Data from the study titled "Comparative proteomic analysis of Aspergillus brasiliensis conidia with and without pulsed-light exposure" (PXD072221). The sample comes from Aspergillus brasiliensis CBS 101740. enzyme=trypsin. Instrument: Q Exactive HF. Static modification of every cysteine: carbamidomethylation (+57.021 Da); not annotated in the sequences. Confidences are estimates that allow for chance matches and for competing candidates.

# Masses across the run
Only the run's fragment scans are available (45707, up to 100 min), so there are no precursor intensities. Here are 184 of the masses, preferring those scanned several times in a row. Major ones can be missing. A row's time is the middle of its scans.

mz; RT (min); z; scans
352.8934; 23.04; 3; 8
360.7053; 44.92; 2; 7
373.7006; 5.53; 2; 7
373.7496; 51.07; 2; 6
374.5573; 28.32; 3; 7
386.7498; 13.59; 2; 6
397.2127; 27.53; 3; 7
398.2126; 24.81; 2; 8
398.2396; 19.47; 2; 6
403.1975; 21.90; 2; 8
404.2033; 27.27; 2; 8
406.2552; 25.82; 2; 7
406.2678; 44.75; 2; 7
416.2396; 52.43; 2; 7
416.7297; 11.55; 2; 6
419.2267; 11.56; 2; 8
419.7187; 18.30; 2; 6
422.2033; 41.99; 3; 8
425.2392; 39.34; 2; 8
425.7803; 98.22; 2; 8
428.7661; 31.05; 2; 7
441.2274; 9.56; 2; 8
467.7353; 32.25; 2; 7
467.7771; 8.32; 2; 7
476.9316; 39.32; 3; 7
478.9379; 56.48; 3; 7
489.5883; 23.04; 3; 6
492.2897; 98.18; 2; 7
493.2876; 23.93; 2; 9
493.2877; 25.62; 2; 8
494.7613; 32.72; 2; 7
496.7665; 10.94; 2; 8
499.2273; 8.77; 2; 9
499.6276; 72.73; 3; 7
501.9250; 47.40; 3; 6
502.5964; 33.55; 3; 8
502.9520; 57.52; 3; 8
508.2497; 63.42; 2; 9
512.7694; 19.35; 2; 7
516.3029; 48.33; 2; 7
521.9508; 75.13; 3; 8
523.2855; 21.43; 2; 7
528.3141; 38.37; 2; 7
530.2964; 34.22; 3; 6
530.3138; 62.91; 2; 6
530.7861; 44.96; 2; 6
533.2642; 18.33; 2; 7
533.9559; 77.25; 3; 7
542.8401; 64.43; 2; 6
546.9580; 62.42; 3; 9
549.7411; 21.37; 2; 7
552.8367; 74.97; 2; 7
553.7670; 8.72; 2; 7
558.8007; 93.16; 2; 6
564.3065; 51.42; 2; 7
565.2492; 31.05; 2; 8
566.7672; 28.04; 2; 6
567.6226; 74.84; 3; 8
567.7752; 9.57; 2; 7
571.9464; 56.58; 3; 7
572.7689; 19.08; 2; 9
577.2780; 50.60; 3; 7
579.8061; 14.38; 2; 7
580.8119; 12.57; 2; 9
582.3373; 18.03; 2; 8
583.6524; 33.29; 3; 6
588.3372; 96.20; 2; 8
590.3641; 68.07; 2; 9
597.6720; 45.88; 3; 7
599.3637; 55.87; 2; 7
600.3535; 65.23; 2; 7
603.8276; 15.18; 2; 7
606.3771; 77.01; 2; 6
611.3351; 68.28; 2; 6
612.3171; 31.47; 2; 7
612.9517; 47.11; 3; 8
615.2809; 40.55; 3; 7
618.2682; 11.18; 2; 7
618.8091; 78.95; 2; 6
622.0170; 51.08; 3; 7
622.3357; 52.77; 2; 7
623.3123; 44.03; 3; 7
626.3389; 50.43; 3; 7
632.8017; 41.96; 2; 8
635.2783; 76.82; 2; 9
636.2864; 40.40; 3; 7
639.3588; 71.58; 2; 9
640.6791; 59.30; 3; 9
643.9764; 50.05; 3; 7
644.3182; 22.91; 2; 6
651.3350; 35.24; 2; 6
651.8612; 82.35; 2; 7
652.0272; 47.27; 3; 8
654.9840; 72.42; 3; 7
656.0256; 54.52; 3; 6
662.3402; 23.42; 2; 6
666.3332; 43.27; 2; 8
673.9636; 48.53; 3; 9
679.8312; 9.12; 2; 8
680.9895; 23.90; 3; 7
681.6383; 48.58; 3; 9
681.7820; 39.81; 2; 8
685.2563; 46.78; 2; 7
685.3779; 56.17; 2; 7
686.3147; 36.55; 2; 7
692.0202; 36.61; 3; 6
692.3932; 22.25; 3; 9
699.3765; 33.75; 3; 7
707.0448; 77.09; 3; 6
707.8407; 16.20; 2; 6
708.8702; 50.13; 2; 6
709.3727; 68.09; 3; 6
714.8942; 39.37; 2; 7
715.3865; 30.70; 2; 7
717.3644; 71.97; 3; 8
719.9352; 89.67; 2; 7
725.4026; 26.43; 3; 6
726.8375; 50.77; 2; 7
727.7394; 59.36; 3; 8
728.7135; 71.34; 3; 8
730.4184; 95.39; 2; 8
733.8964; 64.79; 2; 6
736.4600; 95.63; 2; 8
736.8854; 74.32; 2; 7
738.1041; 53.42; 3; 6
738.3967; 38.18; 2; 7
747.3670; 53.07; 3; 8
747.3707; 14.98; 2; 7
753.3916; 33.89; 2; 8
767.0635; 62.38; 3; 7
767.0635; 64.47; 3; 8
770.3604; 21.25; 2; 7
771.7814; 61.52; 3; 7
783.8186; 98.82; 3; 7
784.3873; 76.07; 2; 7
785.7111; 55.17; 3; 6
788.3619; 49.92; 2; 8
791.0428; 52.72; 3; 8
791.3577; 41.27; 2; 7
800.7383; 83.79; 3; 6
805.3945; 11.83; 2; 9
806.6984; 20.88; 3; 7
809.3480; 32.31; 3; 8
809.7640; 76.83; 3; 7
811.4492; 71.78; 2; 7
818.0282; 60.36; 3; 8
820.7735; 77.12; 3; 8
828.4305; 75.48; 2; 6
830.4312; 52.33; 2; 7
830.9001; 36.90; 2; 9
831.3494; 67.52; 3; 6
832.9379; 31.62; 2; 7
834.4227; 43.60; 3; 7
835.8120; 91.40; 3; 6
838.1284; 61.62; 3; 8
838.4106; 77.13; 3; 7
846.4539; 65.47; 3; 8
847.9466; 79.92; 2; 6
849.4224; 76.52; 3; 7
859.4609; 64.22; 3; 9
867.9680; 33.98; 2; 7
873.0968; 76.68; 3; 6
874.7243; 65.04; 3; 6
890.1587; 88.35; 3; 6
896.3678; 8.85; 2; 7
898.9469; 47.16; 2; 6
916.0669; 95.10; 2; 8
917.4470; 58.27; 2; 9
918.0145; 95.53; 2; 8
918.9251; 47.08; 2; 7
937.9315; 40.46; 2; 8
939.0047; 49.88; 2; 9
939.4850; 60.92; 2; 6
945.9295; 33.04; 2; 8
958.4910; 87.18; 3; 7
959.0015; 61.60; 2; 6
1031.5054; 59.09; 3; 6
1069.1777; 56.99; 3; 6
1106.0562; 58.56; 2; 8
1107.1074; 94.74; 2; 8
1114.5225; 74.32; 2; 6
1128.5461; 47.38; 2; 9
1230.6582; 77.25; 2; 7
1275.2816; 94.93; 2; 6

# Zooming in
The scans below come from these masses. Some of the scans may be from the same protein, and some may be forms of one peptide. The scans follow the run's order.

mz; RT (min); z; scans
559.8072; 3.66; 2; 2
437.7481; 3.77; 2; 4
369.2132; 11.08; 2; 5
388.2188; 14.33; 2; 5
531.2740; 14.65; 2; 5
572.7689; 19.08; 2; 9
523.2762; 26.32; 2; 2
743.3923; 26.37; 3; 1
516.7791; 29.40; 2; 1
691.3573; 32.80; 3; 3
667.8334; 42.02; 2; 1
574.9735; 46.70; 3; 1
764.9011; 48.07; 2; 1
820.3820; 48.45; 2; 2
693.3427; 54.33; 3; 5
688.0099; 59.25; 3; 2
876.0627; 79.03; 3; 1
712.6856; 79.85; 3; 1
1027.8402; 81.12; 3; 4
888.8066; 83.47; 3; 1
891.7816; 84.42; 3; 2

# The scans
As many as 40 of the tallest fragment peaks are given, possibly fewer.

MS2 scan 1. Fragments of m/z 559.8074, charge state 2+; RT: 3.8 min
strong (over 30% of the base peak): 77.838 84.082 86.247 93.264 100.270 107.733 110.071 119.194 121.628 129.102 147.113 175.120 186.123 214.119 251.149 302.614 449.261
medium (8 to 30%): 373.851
Top candidate: unassigned

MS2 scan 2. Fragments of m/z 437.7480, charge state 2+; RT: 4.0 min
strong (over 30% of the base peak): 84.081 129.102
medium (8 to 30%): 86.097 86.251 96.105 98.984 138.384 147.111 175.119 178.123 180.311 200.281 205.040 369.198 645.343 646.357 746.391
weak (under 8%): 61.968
Top candidate: unknown

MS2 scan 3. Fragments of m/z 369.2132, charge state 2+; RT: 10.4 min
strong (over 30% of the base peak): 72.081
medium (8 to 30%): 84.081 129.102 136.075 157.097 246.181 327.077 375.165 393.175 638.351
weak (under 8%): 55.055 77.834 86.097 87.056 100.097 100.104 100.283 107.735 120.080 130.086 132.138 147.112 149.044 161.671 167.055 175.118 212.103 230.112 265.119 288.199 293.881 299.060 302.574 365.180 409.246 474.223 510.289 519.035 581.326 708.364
Top candidate: VGATYVK (prob. 99%)
Protein: D-lactate dehydratase (ASPBRDRAFT_55425, A0A1L9UKH0)
Peak labels:
m/z 72.081: imm. V
m/z 84.081: imm. K-NH3
m/z 129.102: a2
m/z 130.086: y1-NH3
m/z 136.075: imm. Y
m/z 147.112: y1
m/z 157.097: b2
m/z 212.103: internal GAT-H2O
m/z 230.112: internal GAT
m/z 246.181: y2
m/z 265.119: internal TY
m/z 393.175: internal GATY
m/z 409.246: y3
m/z 510.289: y4
m/z 581.326: y5
m/z 638.351: y6

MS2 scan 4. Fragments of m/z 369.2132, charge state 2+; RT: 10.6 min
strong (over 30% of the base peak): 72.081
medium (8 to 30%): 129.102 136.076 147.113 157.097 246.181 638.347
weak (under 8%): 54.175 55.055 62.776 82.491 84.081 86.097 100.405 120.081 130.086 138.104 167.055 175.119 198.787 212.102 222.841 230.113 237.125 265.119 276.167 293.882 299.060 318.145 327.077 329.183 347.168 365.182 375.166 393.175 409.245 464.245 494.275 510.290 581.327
Same precursor as scan 3 and at about the same time. Recurring here: that scan's b2, y1, y2, y3, y4, y5 and y6.
Top candidate: VGATYVK (prob. 99%)
Protein: D-lactate dehydratase (ASPBRDRAFT_55425, A0A1L9UKH0)
Peak labels:
m/z 72.081: imm. V
m/z 84.081: imm. K-NH3
m/z 129.102: a2
m/z 130.086: y1-NH3
m/z 136.076: imm. Y
m/z 147.113: y1
m/z 157.097: b2
m/z 212.102: internal GAT-H2O
m/z 230.113: internal GAT
m/z 237.125: internal TY-CO
m/z 246.181: y2
m/z 265.119: internal TY
m/z 329.183: b4
m/z 393.175: internal GATY
m/z 409.245: y3
m/z 510.290: y4
m/z 581.327: y5
m/z 638.347: y6

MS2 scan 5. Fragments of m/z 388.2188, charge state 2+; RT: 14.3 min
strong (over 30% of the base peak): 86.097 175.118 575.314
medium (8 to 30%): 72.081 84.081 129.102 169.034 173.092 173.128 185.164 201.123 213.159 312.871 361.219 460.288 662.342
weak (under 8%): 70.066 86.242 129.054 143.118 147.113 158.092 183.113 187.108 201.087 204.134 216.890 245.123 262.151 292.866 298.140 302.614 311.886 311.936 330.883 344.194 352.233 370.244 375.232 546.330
Top candidate: LSDVVSR (prob. 99%)
Protein: D-lactate dehydratase (ASPBRDRAFT_55425, A0A1L9UKH0)
Peak labels:
m/z 72.081: imm. V
m/z 86.097: imm. L/I
m/z 158.092: y1-NH3
m/z 173.128: a2
m/z 175.118: y1
m/z 183.113: b2-H2O
m/z 187.108: internal VS
m/z 201.123: b2
m/z 245.123: y2-NH3
m/z 262.151: y2
m/z 298.140: b3-H2O
m/z 344.194: y3-NH3
m/z 361.219: y3
m/z 460.288: y4
m/z 575.314: y5
m/z 662.342: y6

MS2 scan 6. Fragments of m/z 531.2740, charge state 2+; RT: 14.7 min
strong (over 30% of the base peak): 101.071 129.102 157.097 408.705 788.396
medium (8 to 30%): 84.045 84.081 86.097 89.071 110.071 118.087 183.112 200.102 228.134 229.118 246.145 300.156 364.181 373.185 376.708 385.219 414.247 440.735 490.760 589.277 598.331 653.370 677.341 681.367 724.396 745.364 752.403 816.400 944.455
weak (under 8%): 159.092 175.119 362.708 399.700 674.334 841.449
Top candidate: GVTRPSM(+15.99)AQV (prob. 99%)
Protein: MARVEL domain-containing protein (ASPBRDRAFT_33788, A0A1L9U8J0)
Peak labels:
m/z 84.045: imm. Q-NH3
m/z 101.071: imm. Q
m/z 118.087: y1
m/z 129.102: a2
m/z 157.097: b2
m/z 200.102: internal AQ
m/z 228.134: y2-H2O
m/z 229.118: y2-NH3
m/z 246.145: y2
m/z 300.156: y3-NH3
m/z 364.181: b7-H2O²⁺
m/z 373.185: b7²⁺
m/z 399.700: b8-H2O²⁺
m/z 408.705: b8²⁺
m/z 414.247: b4
m/z 598.331: b6
m/z 681.367: b7-CH4SO
m/z 745.364: b7
m/z 752.403: b8-CH4SO
m/z 816.400: b8
m/z 841.449: y8-CH4SO
m/z 944.455: b9

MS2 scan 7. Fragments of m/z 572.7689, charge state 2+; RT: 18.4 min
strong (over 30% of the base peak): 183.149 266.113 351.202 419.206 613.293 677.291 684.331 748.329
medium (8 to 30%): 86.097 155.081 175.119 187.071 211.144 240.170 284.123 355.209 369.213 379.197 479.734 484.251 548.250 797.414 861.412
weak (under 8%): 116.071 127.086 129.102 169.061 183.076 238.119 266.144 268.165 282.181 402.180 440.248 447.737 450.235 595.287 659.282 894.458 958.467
Top candidate: EGPIAEEPM(+15.99)R (prob. 99%)
Protein: Elongation factor 2 (ASPBRDRAFT_400991, A0A1L9UWY7)
Peak labels:
m/z 86.097: imm. L/I
m/z 127.086: internal GP-CO
m/z 155.081: internal GP
m/z 169.061: b2-H2O
m/z 175.119: y1
m/z 183.149: internal PI-CO
m/z 187.071: b2
m/z 211.144: internal PI
m/z 266.113: b3-H2O
m/z 268.165: internal GPI
m/z 282.181: internal PIA
m/z 284.123: b3
m/z 355.209: y3-CH4SO
m/z 379.197: b4-H2O
m/z 402.180: y3-NH3
m/z 419.206: y3
m/z 447.737: y8-CH4SO²⁺
m/z 450.235: b5-H2O
m/z 479.734: y8²⁺
m/z 484.251: y4-CH4SO
m/z 548.250: y4
m/z 613.293: y5-CH4SO
m/z 659.282: y5-H2O
m/z 677.291: y5
m/z 684.331: y6-CH4SO
m/z 748.329: y6
m/z 797.414: y7-CH4SO
m/z 861.412: y7
m/z 958.467: y8

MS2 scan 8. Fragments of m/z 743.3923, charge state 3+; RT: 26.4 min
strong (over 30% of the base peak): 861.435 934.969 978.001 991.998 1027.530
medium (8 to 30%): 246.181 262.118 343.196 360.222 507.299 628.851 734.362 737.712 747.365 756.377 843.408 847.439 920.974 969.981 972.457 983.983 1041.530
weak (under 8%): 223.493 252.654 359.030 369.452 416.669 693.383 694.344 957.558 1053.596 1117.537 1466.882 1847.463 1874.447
Top candidate: RGHVYTEEQRPGTPLFNVK (prob. 90%)
Protein: Elongation factor 2 (ASPBRDRAFT_400991, A0A1L9UWY7)
Peak labels:
m/z 246.181: y2
m/z 262.118: internal FN
m/z 343.196: y3-NH3
m/z 360.222: y3
m/z 507.299: y4
m/z 628.851: y11²⁺
m/z 693.383: y12²⁺
m/z 737.712: parent-NH3³⁺
m/z 747.365: b13-H2O²⁺
m/z 756.377: b13²⁺
m/z 843.408: b7
m/z 861.435: b15²⁺
m/z 934.969: b16²⁺
m/z 972.457: b8
m/z 991.998: b17²⁺
m/z 1027.530: y18-H2O²⁺
m/z 1041.530: b18²⁺

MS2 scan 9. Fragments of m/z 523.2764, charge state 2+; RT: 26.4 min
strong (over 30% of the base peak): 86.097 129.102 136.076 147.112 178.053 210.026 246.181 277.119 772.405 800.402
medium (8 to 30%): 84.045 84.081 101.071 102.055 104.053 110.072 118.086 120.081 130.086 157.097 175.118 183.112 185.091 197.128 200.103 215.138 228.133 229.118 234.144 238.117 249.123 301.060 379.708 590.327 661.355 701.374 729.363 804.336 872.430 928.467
Compared with scan 6, this peptide measures about 16.00 Da lighter. Shared peaks include that scan's b2 and y1. Moved by the same mass: that scan's b7 to 729.363, b8 to 800.402, b9 to 928.467.
Top candidate: GVTRPSMAQV (prob. 90%)
Protein: MARVEL domain-containing protein (ASPBRDRAFT_33788, A0A1L9U8J0)
Peak labels:
m/z 84.045: imm. Q-NH3
m/z 101.071: imm. Q
m/z 104.053: imm. M
m/z 118.086: y1
m/z 129.102: a2
m/z 157.097: b2
m/z 228.133: y2-H2O
m/z 229.118: y2-NH3
m/z 701.374: a7
m/z 729.363: b7
m/z 772.405: a8
m/z 800.402: b8
m/z 872.430: y8-NH3
m/z 928.467: b9

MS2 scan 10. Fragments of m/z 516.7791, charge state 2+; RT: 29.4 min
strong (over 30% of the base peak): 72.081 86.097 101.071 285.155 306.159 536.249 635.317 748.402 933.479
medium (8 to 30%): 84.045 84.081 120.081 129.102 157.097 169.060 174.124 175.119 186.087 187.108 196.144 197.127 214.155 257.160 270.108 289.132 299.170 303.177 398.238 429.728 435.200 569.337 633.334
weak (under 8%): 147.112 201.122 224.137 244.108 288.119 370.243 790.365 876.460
Top candidate: VGQIVTEMR (prob. 99%)
Protein: Elongation factor 2 (ASPBRDRAFT_400991, A0A1L9UWY7)
Peak labels:
m/z 72.081: imm. V
m/z 84.045: imm. E-H2O
m/z 86.097: imm. L/I
m/z 101.071: imm. Q
m/z 129.102: a2
m/z 157.097: b2
m/z 175.119: y1
m/z 186.087: internal GQ
m/z 201.122: internal VT
m/z 257.160: a3
m/z 285.155: b3
m/z 289.132: y2-NH3
m/z 299.170: internal GQI
m/z 306.159: y2
m/z 370.243: a4
m/z 398.238: b4
m/z 429.728: y7-H2O²⁺
m/z 435.200: y3
m/z 536.249: y4
m/z 635.317: y5
m/z 748.402: y6
m/z 876.460: y7
m/z 933.479: y8

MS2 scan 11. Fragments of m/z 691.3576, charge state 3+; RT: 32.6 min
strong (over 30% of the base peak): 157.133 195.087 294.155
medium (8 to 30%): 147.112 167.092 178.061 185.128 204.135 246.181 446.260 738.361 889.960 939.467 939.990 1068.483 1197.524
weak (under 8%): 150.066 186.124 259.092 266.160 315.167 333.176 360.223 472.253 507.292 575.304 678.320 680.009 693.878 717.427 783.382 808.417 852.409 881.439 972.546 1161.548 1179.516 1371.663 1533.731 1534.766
Against scan 8, this peptide measures about 156.10 Da lighter. Shared peaks include that scan's y2, y3 and y4. Shifted by that mass, divided by the ion's charge: that scan's b13²⁺ to 678.320 (b12²⁺ here), b15²⁺ to 783.382 (b14²⁺ here).
Top candidate: GHVYTEEQRPGTPLFNVK (prob. 99%)
Protein: Elongation factor 2 (ASPBRDRAFT_400991, A0A1L9UWY7)
Peak labels:
m/z 147.112: y1
m/z 167.092: a2
m/z 195.087: b2
m/z 246.181: y2
m/z 259.092: internal EE
m/z 266.160: a3
m/z 294.155: b3
m/z 360.223: y3
m/z 472.253: internal PLFN
m/z 507.292: y4
m/z 678.320: b12²⁺
m/z 717.427: y6
m/z 783.382: b14²⁺
m/z 808.417: y14²⁺
m/z 881.439: y15-NH3²⁺
m/z 889.960: y15²⁺
m/z 972.546: y9
Likely also present: ALEESNYELEGK, 2+, precursor 691.33. Ions: b2 185.128, y2 204.135, y3 333.176, y4 446.260, y5 575.304, y6 738.361, y7 852.409, y9 1068.483, y10 1197.524

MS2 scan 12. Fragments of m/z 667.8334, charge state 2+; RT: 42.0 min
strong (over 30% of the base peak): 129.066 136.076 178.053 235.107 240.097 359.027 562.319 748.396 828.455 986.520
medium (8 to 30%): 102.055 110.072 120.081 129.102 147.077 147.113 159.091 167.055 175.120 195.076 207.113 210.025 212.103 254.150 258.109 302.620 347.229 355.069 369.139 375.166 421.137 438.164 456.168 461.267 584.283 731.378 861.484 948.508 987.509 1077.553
Top candidate: EQESLWTNTVK (prob. 99%)
Protein: D-lactate dehydratase (ASPBRDRAFT_55425, A0A1L9UKH0)
Peak labels:
m/z 102.055: a1
m/z 129.102: y1-H2O
m/z 147.113: y1
m/z 159.091: imm. W
m/z 240.097: b2-H2O
m/z 258.109: b2
m/z 347.229: y3
m/z 369.139: b3-H2O
m/z 456.168: b4-H2O
m/z 461.267: y4
m/z 562.319: y5
m/z 731.378: y6-NH3
m/z 748.396: y6
m/z 861.484: y7
m/z 948.508: y8
m/z 1077.553: y9

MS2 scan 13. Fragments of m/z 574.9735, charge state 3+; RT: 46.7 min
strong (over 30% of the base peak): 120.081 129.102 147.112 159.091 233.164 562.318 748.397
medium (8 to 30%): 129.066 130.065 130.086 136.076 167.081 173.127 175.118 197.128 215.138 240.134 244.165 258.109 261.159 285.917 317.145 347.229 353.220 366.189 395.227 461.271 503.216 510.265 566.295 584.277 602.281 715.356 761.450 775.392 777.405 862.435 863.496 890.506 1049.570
Against scan 12, the neutral mass is about 388.25 Da heavier. The peaks in common include scan 12's y1, y3, y4, y5 and y6.
Top candidate: FLKEQESLWTNTVK (prob. 99%)
Protein: D-lactate dehydratase (ASPBRDRAFT_55425, A0A1L9UKH0)
Peak labels:
m/z 120.081: imm. F
m/z 129.102: y1-H2O
m/z 130.086: y1-NH3
m/z 147.112: y1
m/z 159.091: imm. W
m/z 233.164: a2
m/z 258.109: internal EQ
m/z 261.159: b2
m/z 317.145: internal TNT
m/z 347.229: y3
m/z 366.189: y6-NH3²⁺
m/z 461.271: y4
m/z 562.318: y5
m/z 748.397: y6
m/z 775.392: b6
m/z 862.435: b7

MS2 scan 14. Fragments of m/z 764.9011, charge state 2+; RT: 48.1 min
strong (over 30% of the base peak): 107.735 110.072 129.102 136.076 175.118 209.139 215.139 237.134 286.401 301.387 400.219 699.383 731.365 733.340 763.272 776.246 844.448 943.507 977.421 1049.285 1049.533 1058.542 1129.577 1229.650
Top candidate: TAQVADVIGEEQIR (prob. 90%)
Protein: mRNA decay factor PAT1 domain-containing protein (ASPBRDRAFT_190467, A0A1L9V007)
Peak labels:
m/z 175.118: y1
m/z 400.219: b4
m/z 731.365: y6
m/z 844.448: y7
m/z 943.507: y8
m/z 1058.542: y9
m/z 1129.577: y10

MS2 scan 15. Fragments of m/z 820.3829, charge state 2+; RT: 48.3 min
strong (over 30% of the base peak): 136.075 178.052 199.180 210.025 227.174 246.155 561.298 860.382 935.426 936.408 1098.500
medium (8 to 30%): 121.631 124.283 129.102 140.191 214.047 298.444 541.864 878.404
Top candidate: LLADEYGW(+15.99)DVTDAR (prob. 40%) or none of these (prob. 60%)
Protein: Elongation factor 2 (ASPBRDRAFT_400991, A0A1L9UWY7), if the peptide is right
Peak labels:
m/z 136.075: imm. Y
m/z 199.180: a2
m/z 227.174: b2
m/z 246.155: y2
m/z 561.298: y5
m/z 860.382: y7-H2O
m/z 878.404: y7
m/z 935.426: y8
m/z 1098.500: y9

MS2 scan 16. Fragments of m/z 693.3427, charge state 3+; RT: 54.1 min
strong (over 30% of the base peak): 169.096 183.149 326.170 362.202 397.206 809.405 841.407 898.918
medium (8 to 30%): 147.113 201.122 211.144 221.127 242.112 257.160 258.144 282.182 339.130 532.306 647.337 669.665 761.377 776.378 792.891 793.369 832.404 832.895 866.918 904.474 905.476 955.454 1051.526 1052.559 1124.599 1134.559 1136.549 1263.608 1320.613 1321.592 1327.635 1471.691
Top candidate: APLDPGSIEM(+15.99)FKEDAVSQK (prob. 99%)
Protein: D-lactate dehydratase (ASPBRDRAFT_55425, A0A1L9UKH0)
Peak labels:
m/z 147.113: y1
m/z 169.096: b2
m/z 183.149: internal PL-CO
m/z 201.122: internal SI
m/z 211.144: internal PL
m/z 242.112: internal PGS
m/z 257.160: y2-H2O
m/z 258.144: y2-NH3
m/z 282.182: b3
m/z 326.170: internal PLD
m/z 362.202: y3
m/z 397.206: b4
m/z 532.306: y5
m/z 647.337: y6
m/z 669.665: y18³⁺
m/z 776.378: y7
m/z 792.891: y14²⁺
m/z 809.405: y15-CH4SO²⁺
m/z 832.404: y15-H2O²⁺
m/z 832.895: y15-NH3²⁺
m/z 841.407: y15²⁺
m/z 866.918: y16-CH4SO²⁺
m/z 898.918: y16²⁺
m/z 904.474: y8
m/z 955.454: y17²⁺
m/z 1051.526: y9
m/z 1327.635: y11

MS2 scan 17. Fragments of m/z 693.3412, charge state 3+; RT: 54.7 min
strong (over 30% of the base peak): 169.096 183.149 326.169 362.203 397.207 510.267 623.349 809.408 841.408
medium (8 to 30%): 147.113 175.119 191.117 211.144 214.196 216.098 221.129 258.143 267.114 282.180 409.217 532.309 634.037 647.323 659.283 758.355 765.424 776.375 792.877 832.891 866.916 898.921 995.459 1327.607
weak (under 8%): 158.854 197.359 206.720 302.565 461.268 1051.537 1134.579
Same precursor as scan 16. The peaks in common include scan 16's y5, y6, y7, y9, y11, y14²⁺, y15²⁺ and y16²⁺.
Top candidate: APLDPGSIEM(+15.99)FKEDAVSQK (prob. 99%)
Protein: D-lactate dehydratase (ASPBRDRAFT_55425, A0A1L9UKH0)
Peak labels:
m/z 147.113: y1
m/z 169.096: b2
m/z 183.149: internal PL-CO
m/z 211.144: internal PL
m/z 216.098: internal SQ
m/z 258.143: y2-NH3
m/z 282.180: b3
m/z 326.169: internal PLD
m/z 362.203: y3
m/z 397.207: b4
m/z 461.268: y4
m/z 532.309: y5
m/z 647.323: y6
m/z 758.355: y7-H2O
m/z 776.375: y7
m/z 792.877: y14²⁺
m/z 809.408: y15-CH4SO²⁺
m/z 832.891: y15-NH3²⁺
m/z 841.408: y15²⁺
m/z 866.916: y16-CH4SO²⁺
m/z 898.921: y16²⁺
m/z 995.459: y18-NH3²⁺
m/z 1051.537: y9
m/z 1134.579: y10-CH4SO
m/z 1327.607: y11

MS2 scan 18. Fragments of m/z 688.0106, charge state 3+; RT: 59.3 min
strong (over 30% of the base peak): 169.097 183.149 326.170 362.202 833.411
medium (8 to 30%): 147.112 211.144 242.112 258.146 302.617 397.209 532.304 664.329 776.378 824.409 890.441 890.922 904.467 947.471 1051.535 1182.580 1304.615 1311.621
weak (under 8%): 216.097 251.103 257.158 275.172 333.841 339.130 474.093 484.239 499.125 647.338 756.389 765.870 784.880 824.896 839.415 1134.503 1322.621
Relative to scan 17, the neutral mass is about 15.99 Da lighter. Recurring here: scan 17's b2, b4, y1, y3, y5, y6, y7 and y9. Moved by the same mass, divided by the ion's charge: that scan's y11 to 1311.621, y14²⁺ to 784.880, y15²⁺ to 833.411, y16²⁺ to 890.922.
Top candidate: APLDPGSIEMFKEDAVSQK (prob. 99%)
Protein: D-lactate dehydratase (ASPBRDRAFT_55425, A0A1L9UKH0)
Peak labels:
m/z 147.112: y1
m/z 169.097: b2
m/z 183.149: internal PL-CO
m/z 211.144: internal PL
m/z 216.097: internal SQ
m/z 242.112: internal PGS
m/z 258.146: y2-NH3
m/z 275.172: y2
m/z 326.170: internal PLD
m/z 362.202: y3
m/z 397.209: b4
m/z 484.239: internal PGSIE
m/z 532.304: y5
m/z 647.338: y6
m/z 664.329: y18³⁺
m/z 765.870: b14²⁺
m/z 776.378: y7
m/z 784.880: y14²⁺
m/z 824.409: y15-H2O²⁺
m/z 824.896: y15-NH3²⁺
m/z 833.411: y15²⁺
m/z 890.922: y16²⁺
m/z 904.467: y8
m/z 947.471: y17²⁺
m/z 1051.535: y9
m/z 1182.580: y10
m/z 1311.621: y11

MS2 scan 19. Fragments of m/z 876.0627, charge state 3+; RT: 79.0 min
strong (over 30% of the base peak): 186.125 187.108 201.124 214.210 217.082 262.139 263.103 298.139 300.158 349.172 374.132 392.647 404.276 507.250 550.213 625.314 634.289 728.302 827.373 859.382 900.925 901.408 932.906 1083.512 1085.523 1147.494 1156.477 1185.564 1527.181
Top candidate: VSEFDAIFYVGGHGPM(+15.99)YDLYSDK (prob. 90%)
Protein: D-lactate dehydratase (ASPBRDRAFT_55425, A0A1L9UKH0)
Peak labels:
m/z 187.108: b2
m/z 217.082: internal SE
m/z 262.139: y2
m/z 263.103: internal FD
m/z 298.139: b3-H2O
m/z 349.172: y3
m/z 625.314: y5
m/z 728.302: y13²⁺
m/z 827.373: y15-CH4SO²⁺
m/z 859.382: y15²⁺
m/z 932.906: y16²⁺
m/z 1147.494: y9

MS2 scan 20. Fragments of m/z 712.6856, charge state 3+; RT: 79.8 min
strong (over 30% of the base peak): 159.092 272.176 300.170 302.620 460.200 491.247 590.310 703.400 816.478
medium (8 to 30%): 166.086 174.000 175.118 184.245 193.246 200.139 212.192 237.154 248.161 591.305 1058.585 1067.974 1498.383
Top candidate: IWCFGPDTTGANLLVDQTK (prob. 90%)
Protein: Elongation factor 2 (ASPBRDRAFT_400991, A0A1L9UWY7)
Peak labels:
m/z 159.092: imm. W
m/z 248.161: y2
m/z 272.176: a2
m/z 300.170: b2
m/z 460.200: b3
m/z 491.247: y4
m/z 590.310: y5
m/z 703.400: y6
m/z 816.478: y7
m/z 1058.585: y10

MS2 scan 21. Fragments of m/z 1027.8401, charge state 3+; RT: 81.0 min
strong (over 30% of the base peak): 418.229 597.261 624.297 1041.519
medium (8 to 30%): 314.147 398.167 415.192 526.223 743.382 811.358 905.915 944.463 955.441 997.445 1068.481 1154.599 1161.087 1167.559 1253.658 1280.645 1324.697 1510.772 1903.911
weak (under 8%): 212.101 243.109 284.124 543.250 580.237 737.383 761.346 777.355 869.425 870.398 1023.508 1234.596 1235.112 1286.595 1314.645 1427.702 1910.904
Top candidate: QATGGQAFPQSVFDHWAVLPGGSPLDPSSK (prob. 90%)
Protein: Elongation factor 2 (ASPBRDRAFT_400991, A0A1L9UWY7)
Peak labels:
m/z 212.101: internal PGG
m/z 243.109: internal GGQ
m/z 284.124: b3-NH3
m/z 314.147: internal GGQA
m/z 398.167: b5-NH3
m/z 415.192: b5
m/z 418.229: y4
m/z 526.223: b6-NH3
m/z 543.250: b6
m/z 597.261: b7-NH3
m/z 743.382: y7
m/z 761.346: b8
m/z 777.355: b15-H2O²⁺
m/z 869.425: y9-H2O
m/z 870.398: b16-H2O²⁺
m/z 905.915: b17-H2O²⁺
m/z 944.463: y10
m/z 955.441: b18-H2O²⁺
m/z 1023.508: y11-H2O
m/z 1041.519: y11
m/z 1154.599: y12
m/z 1161.087: y22²⁺
m/z 1234.596: y23²⁺
m/z 1253.658: y13
m/z 1324.697: y14
m/z 1510.772: y15
m/z 1910.904: b18-NH3

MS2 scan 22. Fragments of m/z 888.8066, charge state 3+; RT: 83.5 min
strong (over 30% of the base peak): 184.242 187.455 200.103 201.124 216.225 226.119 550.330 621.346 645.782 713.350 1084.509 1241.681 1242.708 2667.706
Top candidate: AQM(+15.99)PPLPEGFPQLPPEILQAQFAK isolated at M+1 (prob. 55%) or none of these (prob. 45%)
Protein: mRNA decay factor PAT1 domain-containing protein (ASPBRDRAFT_190467, A0A1L9V007), if the peptide is right
Peak labels:
m/z 200.103: b2
m/z 201.124: y2-NH3
m/z 226.119: internal PQ
m/z 621.346: y11²⁺
m/z 1084.509: b10
m/z 1241.681: y11

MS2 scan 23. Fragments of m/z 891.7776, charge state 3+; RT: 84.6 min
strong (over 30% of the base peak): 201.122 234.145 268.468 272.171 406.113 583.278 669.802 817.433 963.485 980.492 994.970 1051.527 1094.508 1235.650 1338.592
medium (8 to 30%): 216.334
Top candidate: ADVLHQADIMEDVAIAYGFNNLPR isolated at M+1 (prob. 90%)
Protein: Phenylalanine--tRNA ligase beta subunit (ASPBRDRAFT_44677, A0A1L9UFR1)
Peak labels:
m/z 272.171: y2
m/z 669.802: b12²⁺
m/z 817.433: y7
m/z 963.485: b9
m/z 980.492: y8
m/z 1051.527: y9
m/z 1235.650: y11
m/z 1338.592: b12

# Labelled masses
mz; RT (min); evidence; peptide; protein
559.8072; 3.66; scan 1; not assigned; -
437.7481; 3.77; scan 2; not assigned; -
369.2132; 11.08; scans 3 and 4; VGATYVK; D-lactate dehydratase (A0A1L9UKH0)
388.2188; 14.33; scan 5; LSDVVSR; D-lactate dehydratase (A0A1L9UKH0)
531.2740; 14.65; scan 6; GVTRPSM(+15.99)AQV; MARVEL domain-containing protein (A0A1L9U8J0)
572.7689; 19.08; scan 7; EGPIAEEPM(+15.99)R; Elongation factor 2 (A0A1L9UWY7)
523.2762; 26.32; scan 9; GVTRPSMAQV; MARVEL domain-containing protein (A0A1L9U8J0)
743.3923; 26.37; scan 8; RGHVYTEEQRPGTPLFNVK; Elongation factor 2 (A0A1L9UWY7)
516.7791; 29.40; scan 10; VGQIVTEMR; Elongation factor 2 (A0A1L9UWY7)
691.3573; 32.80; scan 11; GHVYTEEQRPGTPLFNVK; Elongation factor 2 (A0A1L9UWY7)
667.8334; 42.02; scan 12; EQESLWTNTVK; D-lactate dehydratase (A0A1L9UKH0)
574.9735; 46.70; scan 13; FLKEQESLWTNTVK; D-lactate dehydratase (A0A1L9UKH0)
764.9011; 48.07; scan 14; TAQVADVIGEEQIR; mRNA decay factor PAT1 domain-containing protein (A0A1L9V007)
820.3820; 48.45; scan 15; LLADEYGW(+15.99)DVTDAR (only a guess); Elongation factor 2 (A0A1L9UWY7), if the peptide is right
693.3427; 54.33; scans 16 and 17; APLDPGSIEM(+15.99)FKEDAVSQK; D-lactate dehydratase (A0A1L9UKH0)
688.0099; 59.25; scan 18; APLDPGSIEMFKEDAVSQK; D-lactate dehydratase (A0A1L9UKH0)
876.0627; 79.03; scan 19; VSEFDAIFYVGGHGPM(+15.99)YDLYSDK; D-lactate dehydratase (A0A1L9UKH0)
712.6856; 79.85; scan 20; IWCFGPDTTGANLLVDQTK; Elongation factor 2 (A0A1L9UWY7)
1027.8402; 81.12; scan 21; QATGGQAFPQSVFDHWAVLPGGSPLDPSSK; Elongation factor 2 (A0A1L9UWY7)
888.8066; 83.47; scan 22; AQM(+15.99)PPLPEGFPQLPPEILQAQFAK isolated at M+1 (uncertain); mRNA decay factor PAT1 domain-containing protein (A0A1L9V007), if the peptide is right
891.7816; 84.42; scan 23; ADVLHQADIMEDVAIAYGFNNLPR isolated at M+1; Phenylalanine--tRNA ligase beta subunit (A0A1L9UFR1)

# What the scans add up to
- Scans 3, 4, 5, 12, 13, 16, 17, 18 and 19: 6 peptides of D-lactate dehydratase (ASPBRDRAFT_55425, A0A1L9UKH0). These scans cover residues 52-114 and 185-191 of its 234 residues.
- Scans 7, 8, 10, 11, 20 and 21: 6 peptides of Elongation factor 2 (ASPBRDRAFT_400991, A0A1L9UWY7). These scans cover residues 622-640, 662-671, 740-758 and 775-813 of its 832 residues. Scan 15 may belong here too.